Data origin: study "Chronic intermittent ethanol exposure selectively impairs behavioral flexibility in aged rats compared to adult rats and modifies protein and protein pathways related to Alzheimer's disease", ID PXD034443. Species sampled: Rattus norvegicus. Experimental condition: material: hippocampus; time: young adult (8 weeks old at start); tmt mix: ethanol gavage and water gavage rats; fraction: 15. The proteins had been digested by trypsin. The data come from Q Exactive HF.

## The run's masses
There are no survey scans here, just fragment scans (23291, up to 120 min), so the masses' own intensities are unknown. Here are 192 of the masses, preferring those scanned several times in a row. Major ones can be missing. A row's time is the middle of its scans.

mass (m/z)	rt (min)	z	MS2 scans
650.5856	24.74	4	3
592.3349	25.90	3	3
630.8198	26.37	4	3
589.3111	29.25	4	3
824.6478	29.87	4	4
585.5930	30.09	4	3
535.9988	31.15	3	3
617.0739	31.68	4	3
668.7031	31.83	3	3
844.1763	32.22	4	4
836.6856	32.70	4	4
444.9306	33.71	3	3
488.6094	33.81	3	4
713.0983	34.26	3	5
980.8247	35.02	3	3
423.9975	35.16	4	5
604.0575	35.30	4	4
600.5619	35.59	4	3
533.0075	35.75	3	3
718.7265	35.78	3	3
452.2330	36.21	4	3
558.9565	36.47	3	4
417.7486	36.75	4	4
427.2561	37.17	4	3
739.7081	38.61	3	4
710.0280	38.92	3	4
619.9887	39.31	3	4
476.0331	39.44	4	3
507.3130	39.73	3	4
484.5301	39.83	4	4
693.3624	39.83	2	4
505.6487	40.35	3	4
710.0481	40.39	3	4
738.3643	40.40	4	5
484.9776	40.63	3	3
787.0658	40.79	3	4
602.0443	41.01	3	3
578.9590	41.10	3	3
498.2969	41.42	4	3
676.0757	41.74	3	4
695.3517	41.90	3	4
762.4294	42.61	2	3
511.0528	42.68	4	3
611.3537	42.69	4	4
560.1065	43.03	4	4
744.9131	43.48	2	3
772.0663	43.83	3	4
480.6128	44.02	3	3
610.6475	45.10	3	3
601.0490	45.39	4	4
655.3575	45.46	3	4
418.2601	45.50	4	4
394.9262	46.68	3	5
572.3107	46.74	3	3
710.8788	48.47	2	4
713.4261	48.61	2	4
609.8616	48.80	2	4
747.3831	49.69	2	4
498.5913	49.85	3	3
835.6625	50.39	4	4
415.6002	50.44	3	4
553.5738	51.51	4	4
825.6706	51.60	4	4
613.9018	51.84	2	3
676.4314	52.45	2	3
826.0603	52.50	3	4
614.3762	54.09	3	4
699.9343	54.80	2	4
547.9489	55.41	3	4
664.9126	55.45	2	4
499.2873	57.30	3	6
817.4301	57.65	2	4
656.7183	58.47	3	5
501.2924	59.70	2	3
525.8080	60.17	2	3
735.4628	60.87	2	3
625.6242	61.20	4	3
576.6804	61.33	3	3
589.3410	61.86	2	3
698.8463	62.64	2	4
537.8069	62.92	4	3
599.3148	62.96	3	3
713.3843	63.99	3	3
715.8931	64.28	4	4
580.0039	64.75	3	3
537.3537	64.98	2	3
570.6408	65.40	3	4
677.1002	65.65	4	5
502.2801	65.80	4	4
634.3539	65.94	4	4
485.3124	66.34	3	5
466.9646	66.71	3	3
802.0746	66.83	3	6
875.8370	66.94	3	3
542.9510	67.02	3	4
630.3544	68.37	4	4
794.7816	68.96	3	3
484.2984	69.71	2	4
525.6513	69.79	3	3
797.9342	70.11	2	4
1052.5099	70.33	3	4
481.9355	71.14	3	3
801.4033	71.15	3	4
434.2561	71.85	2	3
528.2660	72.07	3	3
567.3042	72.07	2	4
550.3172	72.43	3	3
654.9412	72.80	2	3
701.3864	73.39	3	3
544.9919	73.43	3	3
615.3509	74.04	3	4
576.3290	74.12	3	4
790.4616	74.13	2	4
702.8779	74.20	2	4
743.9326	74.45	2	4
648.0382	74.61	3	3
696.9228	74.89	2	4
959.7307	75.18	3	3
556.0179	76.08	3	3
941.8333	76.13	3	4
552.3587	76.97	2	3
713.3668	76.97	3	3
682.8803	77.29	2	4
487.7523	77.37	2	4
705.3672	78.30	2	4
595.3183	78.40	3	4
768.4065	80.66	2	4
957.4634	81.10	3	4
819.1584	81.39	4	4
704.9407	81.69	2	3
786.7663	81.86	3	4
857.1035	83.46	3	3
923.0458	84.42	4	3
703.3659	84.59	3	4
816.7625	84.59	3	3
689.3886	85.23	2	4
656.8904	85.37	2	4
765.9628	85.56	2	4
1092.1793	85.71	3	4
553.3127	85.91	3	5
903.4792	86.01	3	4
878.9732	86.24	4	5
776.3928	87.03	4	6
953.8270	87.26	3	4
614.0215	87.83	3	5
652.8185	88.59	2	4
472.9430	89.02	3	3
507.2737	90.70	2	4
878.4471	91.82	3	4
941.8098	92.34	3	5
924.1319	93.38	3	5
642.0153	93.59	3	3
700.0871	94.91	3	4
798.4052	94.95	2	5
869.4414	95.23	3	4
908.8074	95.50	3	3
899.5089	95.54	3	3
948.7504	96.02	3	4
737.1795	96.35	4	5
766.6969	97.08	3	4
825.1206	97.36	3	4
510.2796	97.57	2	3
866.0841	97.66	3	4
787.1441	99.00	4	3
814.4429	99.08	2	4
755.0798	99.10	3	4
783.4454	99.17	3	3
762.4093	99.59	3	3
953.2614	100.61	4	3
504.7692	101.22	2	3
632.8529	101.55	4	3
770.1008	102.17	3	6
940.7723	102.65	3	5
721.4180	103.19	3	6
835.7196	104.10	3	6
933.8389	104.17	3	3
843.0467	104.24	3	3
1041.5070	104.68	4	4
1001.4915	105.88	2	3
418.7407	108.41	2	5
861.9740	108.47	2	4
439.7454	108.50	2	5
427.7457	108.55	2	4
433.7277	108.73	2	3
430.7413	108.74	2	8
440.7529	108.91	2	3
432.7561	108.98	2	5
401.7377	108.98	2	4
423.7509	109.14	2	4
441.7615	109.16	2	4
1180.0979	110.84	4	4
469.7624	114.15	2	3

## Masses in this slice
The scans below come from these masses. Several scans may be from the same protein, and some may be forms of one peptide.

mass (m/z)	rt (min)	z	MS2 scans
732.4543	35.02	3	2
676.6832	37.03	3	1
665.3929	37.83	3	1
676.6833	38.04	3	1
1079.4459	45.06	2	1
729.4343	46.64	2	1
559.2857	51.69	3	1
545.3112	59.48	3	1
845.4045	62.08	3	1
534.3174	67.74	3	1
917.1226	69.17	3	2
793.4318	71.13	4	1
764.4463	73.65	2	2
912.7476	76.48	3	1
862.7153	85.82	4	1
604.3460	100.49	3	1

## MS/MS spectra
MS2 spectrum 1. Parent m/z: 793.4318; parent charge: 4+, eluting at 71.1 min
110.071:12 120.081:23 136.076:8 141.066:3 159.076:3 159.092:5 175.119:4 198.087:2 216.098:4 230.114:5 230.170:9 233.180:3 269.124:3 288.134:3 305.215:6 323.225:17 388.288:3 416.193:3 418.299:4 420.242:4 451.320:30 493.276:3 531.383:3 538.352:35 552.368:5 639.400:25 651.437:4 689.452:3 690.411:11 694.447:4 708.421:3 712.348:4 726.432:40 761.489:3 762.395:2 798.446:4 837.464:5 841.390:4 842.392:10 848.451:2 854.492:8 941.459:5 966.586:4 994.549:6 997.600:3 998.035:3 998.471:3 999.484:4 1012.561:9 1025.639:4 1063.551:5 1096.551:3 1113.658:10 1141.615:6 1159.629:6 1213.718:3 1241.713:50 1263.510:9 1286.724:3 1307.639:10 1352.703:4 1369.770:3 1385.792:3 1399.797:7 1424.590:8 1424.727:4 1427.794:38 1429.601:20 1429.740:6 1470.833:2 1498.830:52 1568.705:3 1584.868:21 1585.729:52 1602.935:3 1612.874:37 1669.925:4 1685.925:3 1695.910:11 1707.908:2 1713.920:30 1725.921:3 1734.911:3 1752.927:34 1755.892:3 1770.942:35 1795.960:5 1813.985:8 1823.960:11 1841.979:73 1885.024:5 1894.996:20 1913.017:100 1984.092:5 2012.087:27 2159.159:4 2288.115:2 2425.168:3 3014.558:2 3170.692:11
Assignment: (tmtpro)-DK(tmtpro)NFQWANTGAAVFGTQSTSK(tmtpro) 99%
Protein: E3 SUMO-protein ligase RanBP2 (Ranbp2, A0A8I5YC36)
Fragment annotation:
imm F: 120.08
TG-H2O internal: 141.07
TG internal: 159.08
imm W: 159.09
NT-H2O internal: 198.09
NT internal: 216.10
TQ internal: 230.11
whole tag: 305.22
b1: 420.24
y1: 451.32
y2: 538.35
y3: 639.40
y4-H2O: 708.42
y4: 726.43
y5-NH3: 837.46
b9-H2O++: 848.45
y5: 854.49
b3: 966.59
y7-H2O: 994.55
b13-NH3++: 998.04
y7: 1012.56
b4: 1113.66
y8-H2O: 1141.62
y8: 1159.63
a5: 1213.72
b5: 1241.71
a6: 1399.80
b6: 1427.79
a7: 1470.83
b7: 1498.83
b8: 1612.87
a9: 1685.93
b9-H2O: 1695.91
b9: 1713.92
y15-H2O: 1725.92
b10-H2O: 1752.93
b10: 1770.94
a11: 1813.99
b11-H2O: 1823.96
b11: 1841.98
a12: 1885.02
b12-H2O: 1895.00
b12: 1913.02
a13: 1984.09
b13: 2012.09
b14: 2159.16
p: 3170.69

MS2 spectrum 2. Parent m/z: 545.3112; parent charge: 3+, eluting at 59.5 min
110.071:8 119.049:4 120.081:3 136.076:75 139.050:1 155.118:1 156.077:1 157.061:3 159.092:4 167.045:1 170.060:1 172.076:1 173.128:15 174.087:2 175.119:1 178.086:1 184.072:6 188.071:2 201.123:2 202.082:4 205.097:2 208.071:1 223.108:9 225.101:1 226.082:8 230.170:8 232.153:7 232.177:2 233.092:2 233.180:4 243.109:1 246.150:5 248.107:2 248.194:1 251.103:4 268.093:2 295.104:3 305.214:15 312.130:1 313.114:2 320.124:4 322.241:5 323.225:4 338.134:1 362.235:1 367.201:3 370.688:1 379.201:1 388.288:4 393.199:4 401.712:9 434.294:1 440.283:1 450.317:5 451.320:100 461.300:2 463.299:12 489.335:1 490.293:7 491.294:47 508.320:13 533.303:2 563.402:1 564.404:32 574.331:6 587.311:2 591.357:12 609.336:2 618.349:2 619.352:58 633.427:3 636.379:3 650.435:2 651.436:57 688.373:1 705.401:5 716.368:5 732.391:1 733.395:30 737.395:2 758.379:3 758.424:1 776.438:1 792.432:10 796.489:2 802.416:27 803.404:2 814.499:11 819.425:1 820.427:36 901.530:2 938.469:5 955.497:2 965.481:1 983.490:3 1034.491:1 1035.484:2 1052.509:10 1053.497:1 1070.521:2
Assignment: (tmtpro)-WQNSYSIK(tmtpro) 99%
Protein: Ubiquitin-conjugating enzyme E2 variant 2 (Ube2v2, Q7M767)
Fragment annotation:
imm Y: 136.08
imm W: 159.09
SI-CO internal: 173.13
NS-CO internal: 174.09
NS-H2O internal: 184.07
SI internal: 201.12
NS internal: 202.08
SY-CO internal: 223.11
SY-H2O internal: 233.09
QN internal: 243.11
SY internal: 251.10
whole tag: 305.21
SYS-H2O internal: 320.12
SYS internal: 338.13
y1-NH3: 434.29
y1: 451.32
a1: 463.30
b1: 491.29
y2: 564.40
a2: 591.36
b2: 619.35
y3-H2O: 633.43
y3: 651.44
a3: 705.40
b3-NH3: 716.37
b3: 733.40
a4: 792.43
y4-H2O: 796.49
b4-H2O: 802.42
b4-NH3: 803.40
y4: 814.50
b4: 820.43
y5: 901.53
a5: 955.50
b5-H2O: 965.48
b5: 983.49
b6-H2O: 1052.51
b6-NH3: 1053.50
b6: 1070.52

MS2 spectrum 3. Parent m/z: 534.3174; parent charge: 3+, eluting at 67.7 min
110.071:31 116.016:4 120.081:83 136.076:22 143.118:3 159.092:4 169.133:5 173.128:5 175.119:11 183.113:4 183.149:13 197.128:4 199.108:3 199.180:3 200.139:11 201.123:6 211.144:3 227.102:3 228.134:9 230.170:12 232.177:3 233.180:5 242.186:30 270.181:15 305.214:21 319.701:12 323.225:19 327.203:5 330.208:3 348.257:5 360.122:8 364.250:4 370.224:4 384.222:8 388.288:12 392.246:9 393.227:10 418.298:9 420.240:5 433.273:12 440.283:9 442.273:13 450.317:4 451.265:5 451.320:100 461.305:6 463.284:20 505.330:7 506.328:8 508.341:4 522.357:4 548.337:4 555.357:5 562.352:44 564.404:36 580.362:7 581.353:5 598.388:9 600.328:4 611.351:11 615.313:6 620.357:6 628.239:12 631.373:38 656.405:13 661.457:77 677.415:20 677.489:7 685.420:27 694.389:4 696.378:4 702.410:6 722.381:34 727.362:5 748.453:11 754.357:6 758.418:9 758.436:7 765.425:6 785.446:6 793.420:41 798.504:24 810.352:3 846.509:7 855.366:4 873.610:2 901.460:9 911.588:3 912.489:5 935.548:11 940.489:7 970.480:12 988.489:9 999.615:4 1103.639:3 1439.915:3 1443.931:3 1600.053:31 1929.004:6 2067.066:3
Assignment: (tmtpro)-SAVC(cam)AFPIK(tmtpro) 99%
Protein: Hepatocyte growth factor receptor (Met, P97523)
Fragment annotation:
imm F: 120.08
whole tag: 305.21
a1: 364.25
b1: 392.25
y5++: 440.28
y1: 451.32
b2: 463.28
b3: 562.35
y2: 564.40
y3: 661.46
a4: 694.39
b4: 722.38
a5: 765.43
b5: 793.42
a6: 912.49
b6: 940.49

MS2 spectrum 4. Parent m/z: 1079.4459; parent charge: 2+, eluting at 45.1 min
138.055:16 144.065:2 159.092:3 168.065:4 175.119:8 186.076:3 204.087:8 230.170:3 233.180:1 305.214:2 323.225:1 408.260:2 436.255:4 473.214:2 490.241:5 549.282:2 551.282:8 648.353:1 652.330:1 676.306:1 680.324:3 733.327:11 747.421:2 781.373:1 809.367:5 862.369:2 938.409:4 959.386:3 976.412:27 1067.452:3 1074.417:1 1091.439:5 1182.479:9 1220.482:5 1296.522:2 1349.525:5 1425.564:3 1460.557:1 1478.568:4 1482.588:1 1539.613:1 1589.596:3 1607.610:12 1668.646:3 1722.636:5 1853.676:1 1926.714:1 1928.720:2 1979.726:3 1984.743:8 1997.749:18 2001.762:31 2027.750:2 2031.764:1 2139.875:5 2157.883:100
Assignment: (tmtpro)-MDEEEEDNEGGEWER 99%
Protein: Eukaryotic translation initiation factor 3 subunit C (Eif3c, B5DFC8)
Fragment annotation:
imm W: 159.09
y1: 175.12
whole tag: 305.21
a1: 408.26
b1: 436.26
y3-NH3: 473.21
y3: 490.24
b2: 551.28
a3: 652.33
y5: 676.31
b3: 680.32
y6: 733.33
a4: 781.37
b4: 809.37
y7: 862.37
b5: 938.41
y8-NH3: 959.39
y8: 976.41
b6: 1067.45
y9-NH3: 1074.42
y9: 1091.44
b7: 1182.48
y10: 1220.48
b8: 1296.52
y11: 1349.53
b9: 1425.56
y12-H2O: 1460.56
y12: 1478.57
b10: 1482.59
b11: 1539.61
y13-H2O: 1589.60
y13: 1607.61
b12: 1668.65
y14: 1722.64
p: 2157.88

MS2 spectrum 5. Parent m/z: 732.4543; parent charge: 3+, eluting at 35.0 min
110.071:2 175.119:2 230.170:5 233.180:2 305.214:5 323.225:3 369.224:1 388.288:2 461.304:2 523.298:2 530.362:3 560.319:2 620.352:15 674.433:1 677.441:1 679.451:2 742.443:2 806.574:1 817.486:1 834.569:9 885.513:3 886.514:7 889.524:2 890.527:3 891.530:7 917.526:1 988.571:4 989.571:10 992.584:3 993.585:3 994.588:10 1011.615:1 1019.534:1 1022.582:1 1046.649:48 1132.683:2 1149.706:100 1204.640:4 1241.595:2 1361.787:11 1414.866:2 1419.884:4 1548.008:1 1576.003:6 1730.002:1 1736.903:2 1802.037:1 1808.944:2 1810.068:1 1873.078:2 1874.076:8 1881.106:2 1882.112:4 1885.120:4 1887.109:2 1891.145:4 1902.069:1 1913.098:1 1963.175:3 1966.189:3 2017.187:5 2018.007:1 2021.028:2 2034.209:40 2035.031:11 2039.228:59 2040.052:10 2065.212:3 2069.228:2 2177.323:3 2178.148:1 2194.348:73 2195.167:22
Assignment: (tmtpro)-PK(tmtpro)PDPK(tmtpro)PPGPPR 99%
Protein: Cd99 protein (Cd99, B4F7A5)
Fragment annotation:
y1: 175.12
whole tag: 305.21
y3: 369.22
y5: 523.30
y6: 620.35
K(tmtpro)PDP internal: 742.44
a2: 806.57
b2: 834.57
b4: 1046.65
y8-NH3: 1132.68
y8: 1149.71
y10: 1361.79
a6: 1548.01
b6: 1576.00

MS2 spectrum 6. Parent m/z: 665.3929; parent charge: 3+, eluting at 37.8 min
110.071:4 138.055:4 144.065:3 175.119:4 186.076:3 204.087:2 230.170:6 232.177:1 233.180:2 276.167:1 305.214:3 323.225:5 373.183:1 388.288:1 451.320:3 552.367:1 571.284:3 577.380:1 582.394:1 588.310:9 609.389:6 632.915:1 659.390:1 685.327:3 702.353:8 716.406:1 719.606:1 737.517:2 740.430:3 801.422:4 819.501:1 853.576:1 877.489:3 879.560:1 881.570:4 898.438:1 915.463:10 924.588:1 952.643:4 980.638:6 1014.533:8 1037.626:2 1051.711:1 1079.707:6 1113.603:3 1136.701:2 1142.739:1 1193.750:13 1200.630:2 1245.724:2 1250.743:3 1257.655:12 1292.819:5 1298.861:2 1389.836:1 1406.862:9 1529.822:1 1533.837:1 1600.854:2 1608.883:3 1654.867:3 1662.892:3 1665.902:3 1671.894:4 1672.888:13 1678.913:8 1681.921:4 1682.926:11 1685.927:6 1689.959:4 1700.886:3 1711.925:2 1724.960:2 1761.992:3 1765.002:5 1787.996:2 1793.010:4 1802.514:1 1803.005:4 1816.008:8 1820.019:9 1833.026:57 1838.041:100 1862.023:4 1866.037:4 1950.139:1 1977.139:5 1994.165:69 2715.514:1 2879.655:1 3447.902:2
Assignment: (tmtpro)-K(tmtpro)GSVVNVNPTNTR 99%
Protein: Misshapen-like kinase 1 (Mink1, F1LP90)
Fragment annotation:
y1: 175.12
y2: 276.17
whole tag: 305.21
y3-NH3: 373.18
y5-NH3: 571.28
y5: 588.31
p-H2O+++: 659.39
y6-NH3: 685.33
y6: 702.35
b1: 737.52
y7: 801.42
a3: 853.58
b3: 881.57
y8-NH3: 898.44
y8: 915.46
a4: 952.64
b4: 980.64
y9: 1014.53
a5: 1051.71
b5: 1079.71
y10: 1113.60
b6: 1193.75
y11: 1200.63
y12: 1257.66
b7: 1292.82
b8-NH3: 1389.84
b8: 1406.86
p: 1994.17

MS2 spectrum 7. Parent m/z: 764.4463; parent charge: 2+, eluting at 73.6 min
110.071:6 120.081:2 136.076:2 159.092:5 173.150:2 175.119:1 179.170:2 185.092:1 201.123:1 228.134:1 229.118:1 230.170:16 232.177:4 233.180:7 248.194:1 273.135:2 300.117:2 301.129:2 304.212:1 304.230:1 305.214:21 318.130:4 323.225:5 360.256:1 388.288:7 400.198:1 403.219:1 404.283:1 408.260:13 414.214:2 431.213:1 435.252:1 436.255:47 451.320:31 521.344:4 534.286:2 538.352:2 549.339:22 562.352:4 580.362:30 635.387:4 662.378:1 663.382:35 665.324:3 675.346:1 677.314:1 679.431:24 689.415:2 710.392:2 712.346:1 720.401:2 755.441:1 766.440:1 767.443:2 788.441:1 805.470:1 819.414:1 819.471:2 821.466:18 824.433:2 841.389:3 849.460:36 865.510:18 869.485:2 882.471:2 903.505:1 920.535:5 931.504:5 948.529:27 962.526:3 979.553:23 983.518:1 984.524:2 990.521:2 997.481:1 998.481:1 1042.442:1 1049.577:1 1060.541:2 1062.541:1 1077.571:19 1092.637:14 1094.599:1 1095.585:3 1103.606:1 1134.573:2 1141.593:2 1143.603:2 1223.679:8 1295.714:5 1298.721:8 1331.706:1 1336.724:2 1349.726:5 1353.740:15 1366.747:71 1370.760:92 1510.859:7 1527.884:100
Assignment: (tmtpro)-MINWVEK(tmtpro) 99%
Protein: ATP synthase peripheral stalk subunit b, mitochondrial (Atp5pb, P19511)
Fragment annotation:
imm W: 159.09
VE-CO internal: 201.12
IN internal: 228.13
VE internal: 229.12
NW-CO internal: 273.14
NW internal: 301.13
whole tag: 305.21
NWV internal: 400.20
a1: 408.26
INW internal: 414.21
b1: 436.26
y1: 451.32
a2: 521.34
b2: 549.34
y2-H2O: 562.35
y2: 580.36
a3: 635.39
b3: 663.38
y3: 679.43
p-H2O++: 755.44
a4: 821.47
b4: 849.46
y4: 865.51
a5: 920.54
b5-NH3: 931.50
b5: 948.53
y5-NH3: 962.53
y5: 979.55
a6: 1049.58
b6-NH3: 1060.54
b6: 1077.57
y6: 1092.64
p: 1527.88

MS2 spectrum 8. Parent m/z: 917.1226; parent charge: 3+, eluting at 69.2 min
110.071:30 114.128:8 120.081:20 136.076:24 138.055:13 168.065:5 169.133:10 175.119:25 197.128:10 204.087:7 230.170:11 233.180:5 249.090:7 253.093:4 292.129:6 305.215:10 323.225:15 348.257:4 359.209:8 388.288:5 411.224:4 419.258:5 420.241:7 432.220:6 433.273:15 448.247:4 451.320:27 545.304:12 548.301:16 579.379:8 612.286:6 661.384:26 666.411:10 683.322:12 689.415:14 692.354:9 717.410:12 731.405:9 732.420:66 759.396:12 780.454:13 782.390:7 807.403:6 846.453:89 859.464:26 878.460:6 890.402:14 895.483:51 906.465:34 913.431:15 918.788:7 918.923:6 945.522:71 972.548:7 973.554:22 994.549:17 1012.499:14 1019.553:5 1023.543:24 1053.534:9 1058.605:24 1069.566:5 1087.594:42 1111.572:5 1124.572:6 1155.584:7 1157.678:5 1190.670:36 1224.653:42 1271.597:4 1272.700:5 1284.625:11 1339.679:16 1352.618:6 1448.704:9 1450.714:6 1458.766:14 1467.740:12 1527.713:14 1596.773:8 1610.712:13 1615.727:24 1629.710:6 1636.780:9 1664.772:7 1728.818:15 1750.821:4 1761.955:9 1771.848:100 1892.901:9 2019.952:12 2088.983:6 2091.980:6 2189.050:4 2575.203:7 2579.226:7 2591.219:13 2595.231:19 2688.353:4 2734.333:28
Assignment: (tmtpro)-NELAYQMEQDHNLQSVLQER 99%
Protein: ATP-dependent RNA helicase A (Dhx9, A0A8I6ABZ7)
Fragment annotation:
imm H: 110.07
imm Y: 136.08
y1: 175.12
whole tag: 305.22
b1: 419.26
y3: 432.22
y4: 545.30
b2: 548.30
b3: 661.38
y6: 731.41
b4: 732.42
y7: 859.46
b5-NH3: 878.46
b5: 895.48
y8: 972.55
b6: 1023.54
y9-NH3: 1069.57
y17: 2088.98

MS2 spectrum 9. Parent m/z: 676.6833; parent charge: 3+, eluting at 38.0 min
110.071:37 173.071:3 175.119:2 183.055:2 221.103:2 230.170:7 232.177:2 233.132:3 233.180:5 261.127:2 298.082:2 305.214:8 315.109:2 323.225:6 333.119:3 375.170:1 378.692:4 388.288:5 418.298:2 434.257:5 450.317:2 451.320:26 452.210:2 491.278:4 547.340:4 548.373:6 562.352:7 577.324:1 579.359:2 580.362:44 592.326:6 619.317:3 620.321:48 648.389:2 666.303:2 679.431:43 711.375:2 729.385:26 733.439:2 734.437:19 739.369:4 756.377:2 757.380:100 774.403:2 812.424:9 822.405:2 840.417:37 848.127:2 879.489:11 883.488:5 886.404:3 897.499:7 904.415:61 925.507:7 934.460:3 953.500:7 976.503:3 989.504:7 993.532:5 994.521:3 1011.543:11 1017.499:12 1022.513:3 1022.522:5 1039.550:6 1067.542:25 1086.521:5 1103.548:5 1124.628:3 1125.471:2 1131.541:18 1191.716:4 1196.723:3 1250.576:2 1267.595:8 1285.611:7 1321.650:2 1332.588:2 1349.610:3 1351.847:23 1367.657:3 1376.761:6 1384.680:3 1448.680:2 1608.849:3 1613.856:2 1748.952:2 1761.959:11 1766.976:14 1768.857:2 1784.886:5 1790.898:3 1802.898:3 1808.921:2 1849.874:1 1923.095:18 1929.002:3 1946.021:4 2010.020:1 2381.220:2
Relative to scan 7, the neutral mass is about 500.15 Da heavier. Recurring here: that scan's y1, y2 and y3. Shifted by that mass: scan 7's b4 to 1349.61 (b8 here), b5 to 1448.68 (b9 here).
Assignment: (tmtpro)-EGEHM(ox)INW(diox)VEK(tmtpro) 90%
Protein: ATP synthase peripheral stalk subunit b, mitochondrial (Atp5pb, P19511)
Fragment annotation:
imm H: 110.07
M(ox)I-CO internal: 233.13
M(ox)I internal: 261.13
whole tag: 305.21
NW(diox) internal: 333.12
M(ox)IN internal: 375.17
b1: 434.26
y1: 451.32
b2: 491.28
y2-H2O: 562.35
y2: 580.36
a3: 592.33
b3: 620.32
b8-H2O++: 666.30
y3: 679.43
a4: 729.39
b4-H2O: 739.37
b4: 757.38
b5-CH4SO: 840.42
y4-H2O: 879.49
b5-H2O: 886.40
y4: 897.50
b5: 904.42
b6-CH4SO: 953.50
a6: 989.50
y5-H2O: 993.53
y5-NH3: 994.52
y5: 1011.54
b6: 1017.50
b7-CH4SO: 1067.54
a7: 1103.55
y6: 1124.63
b7: 1131.54
b8-CH4SO: 1285.61
b8-NH3: 1332.59
b8: 1349.61
b9-CH4SO: 1384.68
b9: 1448.68

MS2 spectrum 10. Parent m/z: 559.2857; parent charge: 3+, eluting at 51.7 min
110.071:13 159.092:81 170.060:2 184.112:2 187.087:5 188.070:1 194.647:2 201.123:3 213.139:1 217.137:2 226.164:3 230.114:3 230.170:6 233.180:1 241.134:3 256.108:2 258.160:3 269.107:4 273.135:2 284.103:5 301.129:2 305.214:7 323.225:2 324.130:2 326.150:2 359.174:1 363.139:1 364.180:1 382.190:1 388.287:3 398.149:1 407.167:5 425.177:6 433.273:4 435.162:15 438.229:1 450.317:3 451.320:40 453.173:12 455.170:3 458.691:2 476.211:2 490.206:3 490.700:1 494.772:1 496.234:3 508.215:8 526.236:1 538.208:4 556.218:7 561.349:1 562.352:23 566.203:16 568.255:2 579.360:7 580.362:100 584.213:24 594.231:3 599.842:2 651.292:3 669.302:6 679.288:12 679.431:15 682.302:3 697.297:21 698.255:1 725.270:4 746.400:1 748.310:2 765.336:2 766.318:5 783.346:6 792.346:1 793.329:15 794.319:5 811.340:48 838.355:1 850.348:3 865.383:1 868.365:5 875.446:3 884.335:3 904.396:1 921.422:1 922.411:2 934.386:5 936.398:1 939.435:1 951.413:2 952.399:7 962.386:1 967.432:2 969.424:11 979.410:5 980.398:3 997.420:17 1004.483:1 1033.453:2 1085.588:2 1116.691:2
Compared with scan 7, this peptide measures about 147.96 Da heavier. Shared peaks include that scan's y1, y2 and y3. Shifted by that mass: scan 7's b1 to 584.21 (b5 here), b2 to 697.30 (b6 here), b3 to 811.34 (b7 here), b4 to 997.42 (b8 here).
Assignment: EGEHMINWVEK(tmtpro) 99%
Protein: ATP synthase peripheral stalk subunit b, mitochondrial (Atp5pb, P19511)
Fragment annotation:
imm H: 110.07
imm W: 159.09
y1++: 226.16
HM internal: 269.11
NW-CO internal: 273.14
NW internal: 301.13
whole tag: 305.21
GEH internal: 324.13
MIN internal: 359.17
HMI internal: 382.19
EHM internal: 398.15
a4: 425.18
b4-H2O: 435.16
y1: 451.32
b4: 453.17
GEHM internal: 455.17
b8-H2O++: 490.21
b8-NH3++: 490.70
HMIN internal: 496.23
a5: 556.22
y2-H2O: 562.35
b5-H2O: 566.20
y2: 580.36
b5: 584.21
a6: 669.30
b6-H2O: 679.29
y3: 679.43
b6: 697.30
a7: 783.35
b7-H2O: 793.33
b7-NH3: 794.32
b7: 811.34
a8: 969.42
b8-H2O: 979.41
b8-NH3: 980.40
b8: 997.42

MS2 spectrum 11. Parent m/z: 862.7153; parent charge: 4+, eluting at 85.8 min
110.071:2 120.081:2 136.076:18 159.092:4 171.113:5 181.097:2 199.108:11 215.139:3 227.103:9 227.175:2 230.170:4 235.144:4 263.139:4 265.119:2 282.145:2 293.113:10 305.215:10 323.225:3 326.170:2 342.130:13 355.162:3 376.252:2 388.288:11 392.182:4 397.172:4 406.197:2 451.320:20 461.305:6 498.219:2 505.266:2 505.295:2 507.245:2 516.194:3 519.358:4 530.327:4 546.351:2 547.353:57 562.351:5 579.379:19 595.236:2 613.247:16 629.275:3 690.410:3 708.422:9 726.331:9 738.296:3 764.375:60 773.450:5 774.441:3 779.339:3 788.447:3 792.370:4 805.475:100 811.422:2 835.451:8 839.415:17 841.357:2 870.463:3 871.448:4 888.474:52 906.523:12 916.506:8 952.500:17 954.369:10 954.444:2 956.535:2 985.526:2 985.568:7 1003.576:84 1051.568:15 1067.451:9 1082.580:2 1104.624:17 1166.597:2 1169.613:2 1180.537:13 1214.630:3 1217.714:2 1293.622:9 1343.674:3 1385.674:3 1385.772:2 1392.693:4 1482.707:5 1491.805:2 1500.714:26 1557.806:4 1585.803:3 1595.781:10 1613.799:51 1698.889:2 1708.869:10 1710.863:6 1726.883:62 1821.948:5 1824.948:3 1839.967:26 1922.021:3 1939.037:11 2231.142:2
Assignment: NK(tmtpro)PEDPPSDTDILIVYELTPTPEQK(tmtpro) 99%
Protein: E3 SUMO-protein ligase RanBP2 (Ranbp2, A0A8I5YC36)
Fragment annotation:
imm Y: 136.08
TP-CO internal: 171.11
TP-H2O internal: 181.10
TP internal: 199.11
LT internal: 215.14
PE internal: 227.10
IL internal: 227.18
VY-CO internal: 235.14
VY internal: 263.14
YE-CO internal: 265.12
PPS internal: 282.15
YE internal: 293.11
whole tag: 305.22
PED internal: 342.13
PEQ internal: 355.16
VYE internal: 392.18
DPPS internal: 397.17
YEL internal: 406.20
y1: 451.32
PPSDT internal: 498.22
IVYE internal: 505.27
YELT internal: 507.25
PSDTD internal: 516.19
a2: 519.36
b2-NH3: 530.33
b2: 547.35
y2-NH3: 562.35
y2: 579.38
PPSDTD internal: 613.25
PSDTDI internal: 629.28
y3-H2O: 690.41
y3: 708.42
b4: 773.45
y4-NH3: 788.45
y4: 805.48
b5-H2O: 870.46
b5-NH3: 871.45
b5: 888.47
y5: 906.52
b6: 985.53
y6-H2O: 985.57
y6: 1003.58
b7: 1082.58
y7: 1104.62
b8: 1169.61
b19-NH3++: 1214.63
y8: 1217.71
b11-H2O: 1482.71
y10-H2O: 1491.81
b11: 1500.71
a12: 1585.80
b12-H2O: 1595.78
b12: 1613.80
a13: 1698.89
b13-H2O: 1708.87
b13: 1726.88
b14-H2O: 1821.95
b14: 1839.97
b15-NH3: 1922.02
b15: 1939.04
b17: 2231.14

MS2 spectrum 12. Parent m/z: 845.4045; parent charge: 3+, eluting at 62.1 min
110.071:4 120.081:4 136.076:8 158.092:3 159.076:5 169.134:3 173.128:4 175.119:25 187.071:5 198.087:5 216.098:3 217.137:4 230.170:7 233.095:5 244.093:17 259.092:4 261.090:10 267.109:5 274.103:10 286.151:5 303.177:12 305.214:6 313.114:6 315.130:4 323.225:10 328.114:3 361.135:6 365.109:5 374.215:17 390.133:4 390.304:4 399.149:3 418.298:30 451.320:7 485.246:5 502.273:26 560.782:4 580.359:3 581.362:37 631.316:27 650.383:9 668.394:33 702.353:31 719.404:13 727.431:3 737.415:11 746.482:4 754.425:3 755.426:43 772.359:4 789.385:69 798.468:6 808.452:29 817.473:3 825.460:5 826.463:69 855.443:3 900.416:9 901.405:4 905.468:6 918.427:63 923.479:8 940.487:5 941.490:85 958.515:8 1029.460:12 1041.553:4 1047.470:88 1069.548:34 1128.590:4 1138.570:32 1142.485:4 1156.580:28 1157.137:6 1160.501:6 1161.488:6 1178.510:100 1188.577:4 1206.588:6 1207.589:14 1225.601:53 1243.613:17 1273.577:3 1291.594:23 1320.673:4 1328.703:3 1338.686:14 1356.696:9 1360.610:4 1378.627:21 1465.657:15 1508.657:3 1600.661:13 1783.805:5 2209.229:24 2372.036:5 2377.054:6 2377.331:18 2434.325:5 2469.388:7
Assignment: (tmtpro)-LYSSADQSSLMEESAEQAQR 99%
Protein: Dynamin-2 (Dnm2, P39052)
Fragment annotation:
imm Y: 136.08
y1-NH3: 158.09
SA internal: 159.08
y1: 175.12
AD internal: 187.07
QS-H2O internal: 198.09
QS internal: 216.10
ME-CO internal: 233.10
DQ internal: 244.09
EE internal: 259.09
ME internal: 261.09
SAD internal: 274.10
y2-NH3: 286.15
y2: 303.18
whole tag: 305.21
ADQ internal: 315.13
SSAD internal: 361.14
y3: 374.22
MEE internal: 390.13
a1: 390.30
b1: 418.30
y4-NH3: 485.25
y4: 502.27
b2: 581.36
y5: 631.32
b3-H2O: 650.38
b3: 668.39
y6: 702.35
a4: 727.43
b4-H2O: 737.42
b4: 755.43
y7-NH3: 772.36
y7: 789.39
a5: 798.47
b5-H2O: 808.45
b5: 826.46
y8-H2O: 900.42
y8-NH3: 901.41
y8: 918.43
b6-H2O: 923.48
b6: 941.49
y9-H2O: 1029.46
a7: 1041.55
y9: 1047.47
b7: 1069.55
a8: 1128.59
b8-H2O: 1138.57
b8: 1156.58
y10-H2O: 1160.50
y10-NH3: 1161.49
y10: 1178.51
b9-H2O: 1225.60
b9: 1243.61
y11-H2O: 1273.58
y11: 1291.59
a10: 1328.70
b10-H2O: 1338.69
b10: 1356.70
y12-H2O: 1360.61
y12: 1378.63
y13: 1465.66

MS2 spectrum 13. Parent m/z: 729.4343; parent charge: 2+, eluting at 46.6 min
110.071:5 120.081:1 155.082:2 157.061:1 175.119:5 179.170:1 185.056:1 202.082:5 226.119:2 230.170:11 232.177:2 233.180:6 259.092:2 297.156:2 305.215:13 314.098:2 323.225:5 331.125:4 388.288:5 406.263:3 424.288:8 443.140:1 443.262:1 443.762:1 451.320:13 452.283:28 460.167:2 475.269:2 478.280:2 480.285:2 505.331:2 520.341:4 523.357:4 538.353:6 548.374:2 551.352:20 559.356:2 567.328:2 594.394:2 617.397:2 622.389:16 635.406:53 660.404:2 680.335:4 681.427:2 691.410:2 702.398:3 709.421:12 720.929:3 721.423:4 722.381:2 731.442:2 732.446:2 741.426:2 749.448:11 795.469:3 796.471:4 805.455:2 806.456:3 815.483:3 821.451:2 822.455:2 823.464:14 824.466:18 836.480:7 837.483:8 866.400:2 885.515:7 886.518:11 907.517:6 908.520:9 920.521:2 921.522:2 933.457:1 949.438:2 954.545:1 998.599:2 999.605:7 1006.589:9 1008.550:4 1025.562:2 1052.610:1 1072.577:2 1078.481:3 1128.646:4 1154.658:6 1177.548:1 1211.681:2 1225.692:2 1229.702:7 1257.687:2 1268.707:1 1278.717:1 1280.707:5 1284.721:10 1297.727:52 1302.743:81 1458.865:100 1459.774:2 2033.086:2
Assignment: (tmtpro)-FVASNPSK(tmtpro) 99%
Protein: Sodium channel protein type 8 subunit alpha (Scn8a, O88420)
Fragment annotation:
imm F: 120.08
whole tag: 305.22
a1: 424.29
y1: 451.32
b1: 452.28
y2-H2O: 520.34
a2: 523.36
y2: 538.35
b2: 551.35
a3: 594.39
y3-H2O: 617.40
b3: 622.39
y3: 635.41
a4: 681.43
b4-H2O: 691.41
b4: 709.42
y4-H2O: 731.44
y4: 749.45
a5: 795.47
b5-H2O: 805.46
b5: 823.46
y5: 836.48
y6: 907.52
b6: 920.52
y7: 1006.59

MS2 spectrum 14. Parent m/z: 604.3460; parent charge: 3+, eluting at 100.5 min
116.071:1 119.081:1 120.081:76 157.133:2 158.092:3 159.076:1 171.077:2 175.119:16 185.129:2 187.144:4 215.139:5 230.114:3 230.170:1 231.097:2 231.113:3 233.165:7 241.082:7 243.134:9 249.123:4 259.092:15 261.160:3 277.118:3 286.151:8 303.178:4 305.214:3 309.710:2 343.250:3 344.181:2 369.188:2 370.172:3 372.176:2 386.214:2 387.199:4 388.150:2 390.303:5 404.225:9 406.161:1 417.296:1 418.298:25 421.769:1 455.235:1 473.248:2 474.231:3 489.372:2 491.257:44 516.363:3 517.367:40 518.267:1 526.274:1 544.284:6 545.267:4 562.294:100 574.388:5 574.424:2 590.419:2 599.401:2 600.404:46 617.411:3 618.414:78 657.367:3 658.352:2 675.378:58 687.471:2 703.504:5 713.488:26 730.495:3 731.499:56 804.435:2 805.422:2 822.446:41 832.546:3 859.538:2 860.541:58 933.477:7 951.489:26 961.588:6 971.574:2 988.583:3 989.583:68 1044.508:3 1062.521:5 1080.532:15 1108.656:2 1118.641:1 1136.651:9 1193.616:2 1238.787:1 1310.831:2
Assignment: (tmtpro)-LVTLEEFLASTQR 99%
Protein: Nucleobindin-1 (Nucb1, Q63083)
Fragment annotation:
imm F: 120.08
LA-CO internal: 157.13
y1-NH3: 158.09
AS internal: 159.08
y1: 175.12
LA internal: 185.13
TL-CO internal: 187.14
TL internal: 215.14
TQ internal: 230.11
EE-CO internal: 231.10
FL-CO internal: 233.17
EE-H2O internal: 241.08
LE internal: 243.13
EF-CO internal: 249.12
EE internal: 259.09
FL internal: 261.16
EF internal: 277.12
y2-NH3: 286.15
y2: 303.18
whole tag: 305.21
TLE internal: 344.18
LEE internal: 372.18
y3-H2O: 386.21
y3-NH3: 387.20
EEF-H2O internal: 388.15
a1: 390.30
y3: 404.23
EEF internal: 406.16
b1: 418.30
y4-H2O: 473.25
y4-NH3: 474.23
a2: 489.37
y4: 491.26
b2: 517.37
y5-H2O: 544.28
y5-NH3: 545.27
y5: 562.29
a3: 590.42
b3-H2O: 600.40
b3: 618.41
y6-H2O: 657.37
y6-NH3: 658.35
y6: 675.38
a4: 703.50
b4-H2O: 713.49
b4: 731.50
y7-H2O: 804.44
y7-NH3: 805.42
y7: 822.45
a5: 832.55
b5: 860.54
y8-H2O: 933.48
y8: 951.49
a6: 961.59
b6-H2O: 971.57
b6: 989.58
y9-H2O: 1062.52
y9: 1080.53
a7: 1108.66
b7-H2O: 1118.64
b7: 1136.65
y10: 1193.62

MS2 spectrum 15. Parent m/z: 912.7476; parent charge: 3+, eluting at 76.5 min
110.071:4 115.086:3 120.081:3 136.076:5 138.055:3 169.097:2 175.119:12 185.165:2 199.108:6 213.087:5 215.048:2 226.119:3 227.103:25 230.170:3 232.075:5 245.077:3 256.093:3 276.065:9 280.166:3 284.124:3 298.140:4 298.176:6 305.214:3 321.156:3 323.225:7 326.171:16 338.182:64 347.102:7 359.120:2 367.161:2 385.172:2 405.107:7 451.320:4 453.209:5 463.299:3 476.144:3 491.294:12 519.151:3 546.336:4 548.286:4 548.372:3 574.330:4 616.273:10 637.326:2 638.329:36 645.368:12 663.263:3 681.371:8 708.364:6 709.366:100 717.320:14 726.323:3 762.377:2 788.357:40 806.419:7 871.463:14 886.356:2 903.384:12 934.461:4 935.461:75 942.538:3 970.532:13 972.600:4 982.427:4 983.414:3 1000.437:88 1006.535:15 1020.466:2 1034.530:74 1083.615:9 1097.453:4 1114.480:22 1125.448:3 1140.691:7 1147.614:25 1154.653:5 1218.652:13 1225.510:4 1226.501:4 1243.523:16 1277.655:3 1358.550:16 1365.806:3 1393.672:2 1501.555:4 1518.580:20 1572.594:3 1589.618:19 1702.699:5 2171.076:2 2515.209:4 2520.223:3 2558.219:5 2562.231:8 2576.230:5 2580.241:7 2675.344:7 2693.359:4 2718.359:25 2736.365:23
Assignment: (tmtpro)-WM(ox)APEVIAC(cam)DENPDATYDYR 98%
Protein: Misshapen-like kinase 1 (Mink1, F1LP90)
Fragment annotation:
imm Y: 136.08
AP internal: 169.10
y1: 175.12
PE-CO internal: 199.11
PD internal: 213.09
PE internal: 227.10
AC(cam) internal: 232.08
DE internal: 245.08
C(cam)D internal: 276.07
PDA internal: 284.12
APE internal: 298.14
whole tag: 305.21
y2-NH3: 321.16
PEV internal: 326.17
y2: 338.18
AC(cam)D internal: 347.10
DEN internal: 359.12
PDAT internal: 385.17
C(cam)DE internal: 405.11
y3: 453.21
a1: 463.30
AC(cam)DE internal: 476.14
b1: 491.29
C(cam)DEN internal: 519.15
b2-CH4SO: 574.33
y4: 616.27
b2: 638.33
b3-CH4SO: 645.37
PDATYD internal: 663.26
a3: 681.37
b3: 709.37
y5: 717.32
y6: 788.36
b4: 806.42
b5-CH4SO: 871.46
y7-NH3: 886.36
y7: 903.38
b5: 935.46
b6-CH4SO: 970.53
y8-H2O: 982.43
y8-NH3: 983.41
y8: 1000.44
a6: 1006.54
b6: 1034.53
b7-CH4SO: 1083.62
y9-NH3: 1097.45
y9: 1114.48
b7: 1147.61
b8-CH4SO: 1154.65
b8: 1218.65
y10-H2O: 1225.51
y10-NH3: 1226.50
y10: 1243.52
y11: 1358.55
y12-NH3: 1501.56
y12: 1518.58
y13-NH3: 1572.59
y13: 1589.62
y14: 1702.70

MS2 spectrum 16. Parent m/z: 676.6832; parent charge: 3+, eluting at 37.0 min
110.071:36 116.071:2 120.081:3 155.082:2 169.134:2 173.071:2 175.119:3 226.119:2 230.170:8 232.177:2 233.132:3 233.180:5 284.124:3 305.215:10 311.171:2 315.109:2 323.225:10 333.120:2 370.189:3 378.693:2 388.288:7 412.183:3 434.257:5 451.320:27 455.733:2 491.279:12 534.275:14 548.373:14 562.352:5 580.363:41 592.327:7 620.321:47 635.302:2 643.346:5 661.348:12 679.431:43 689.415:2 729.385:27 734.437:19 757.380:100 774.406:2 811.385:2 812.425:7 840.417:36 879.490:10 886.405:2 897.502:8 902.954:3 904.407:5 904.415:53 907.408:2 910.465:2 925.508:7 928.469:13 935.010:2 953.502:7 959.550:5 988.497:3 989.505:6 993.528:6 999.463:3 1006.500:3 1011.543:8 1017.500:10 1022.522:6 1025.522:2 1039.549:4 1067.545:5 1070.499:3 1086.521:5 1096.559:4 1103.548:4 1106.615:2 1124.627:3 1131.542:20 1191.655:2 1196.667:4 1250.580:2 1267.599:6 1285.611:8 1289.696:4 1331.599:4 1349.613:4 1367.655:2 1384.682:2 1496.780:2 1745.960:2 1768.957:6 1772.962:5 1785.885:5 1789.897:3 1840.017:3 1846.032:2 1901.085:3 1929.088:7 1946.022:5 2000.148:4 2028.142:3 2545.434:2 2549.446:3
The same precursor as scan 9. Shared peaks include that scan's b7, b8, y1, y2, y3, y4, y5 and y6.
Assignment: (tmtpro)-EGEHM(ox)INW(diox)VEK(tmtpro) 90%
Protein: ATP synthase peripheral stalk subunit b, mitochondrial (Atp5pb, P19511)
Fragment annotation:
imm H: 110.07
whole tag: 305.22
NW(diox) internal: 333.12
b4-H2O++: 370.19
b1: 434.26
y1: 451.32
b2: 491.28
y2-H2O: 562.35
y2: 580.36
a3: 592.33
b3: 620.32
y3: 679.43
a4: 729.39
b4: 757.38
b5-CH4SO: 840.42
y4-H2O: 879.49
b5-H2O: 886.41
y4: 897.50
b5: 904.42
b6-CH4SO: 953.50
a6: 989.51
y5-H2O: 993.53
y5: 1011.54
b6: 1017.50
b7-CH4SO: 1067.55
a7: 1103.55
y6-H2O: 1106.62
y6: 1124.63
b7: 1131.54
b8-CH4SO: 1285.61
b8-H2O: 1331.60
b8: 1349.61
b9-CH4SO: 1384.68

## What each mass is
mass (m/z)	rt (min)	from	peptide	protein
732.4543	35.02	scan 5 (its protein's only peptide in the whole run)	(tmtpro)-PK(tmtpro)PDPK(tmtpro)PPGPPR	Cd99 (rests on one peptide)
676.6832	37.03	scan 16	(tmtpro)-EGEHM(ox)INW(diox)VEK(tmtpro)	Atp5pb
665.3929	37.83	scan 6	(tmtpro)-K(tmtpro)GSVVNVNPTNTR	Mink1
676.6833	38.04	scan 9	(tmtpro)-EGEHM(ox)INW(diox)VEK(tmtpro)	Atp5pb
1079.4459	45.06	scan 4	(tmtpro)-MDEEEEDNEGGEWER	Eif3c
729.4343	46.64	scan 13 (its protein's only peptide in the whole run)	(tmtpro)-FVASNPSK(tmtpro)	Scn8a (rests on one peptide)
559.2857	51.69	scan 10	EGEHMINWVEK(tmtpro)	Atp5pb
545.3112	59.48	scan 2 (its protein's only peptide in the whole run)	(tmtpro)-WQNSYSIK(tmtpro)	Ube2v2 (rests on one peptide)
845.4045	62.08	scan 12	(tmtpro)-LYSSADQSSLMEESAEQAQR	Dnm2
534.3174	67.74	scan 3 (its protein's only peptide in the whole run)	(tmtpro)-SAVC(cam)AFPIK(tmtpro)	Met (rests on one peptide)
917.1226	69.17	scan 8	(tmtpro)-NELAYQMEQDHNLQSVLQER	Dhx9
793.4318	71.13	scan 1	(tmtpro)-DK(tmtpro)NFQWANTGAAVFGTQSTSK(tmtpro)	Ranbp2
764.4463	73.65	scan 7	(tmtpro)-MINWVEK(tmtpro)	Atp5pb
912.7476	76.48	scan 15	(tmtpro)-WM(ox)APEVIAC(cam)DENPDATYDYR	Mink1
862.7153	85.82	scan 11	NK(tmtpro)PEDPPSDTDILIVYELTPTPEQK(tmtpro)	Ranbp2
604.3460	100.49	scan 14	(tmtpro)-LVTLEEFLASTQR	Nucb1

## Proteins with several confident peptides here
- Scans 1 and 11: 2 peptides of E3 SUMO-protein ligase RanBP2 (Ranbp2, A0A8I5YC36). These scans cover residues 2519-2543 and 2762-2782 of its 3114 residues.
- Scans 6 and 15: 2 peptides of Misshapen-like kinase 1 (Mink1, F1LP90). These scans cover residues 194-213 and 995-1007 of its 1336 residues.
- Scans 7, 9, 10 and 16: 2 peptides of ATP synthase peripheral stalk subunit b, mitochondrial (Atp5pb, P19511). These scans cover residues 211-221 of its 256 residues.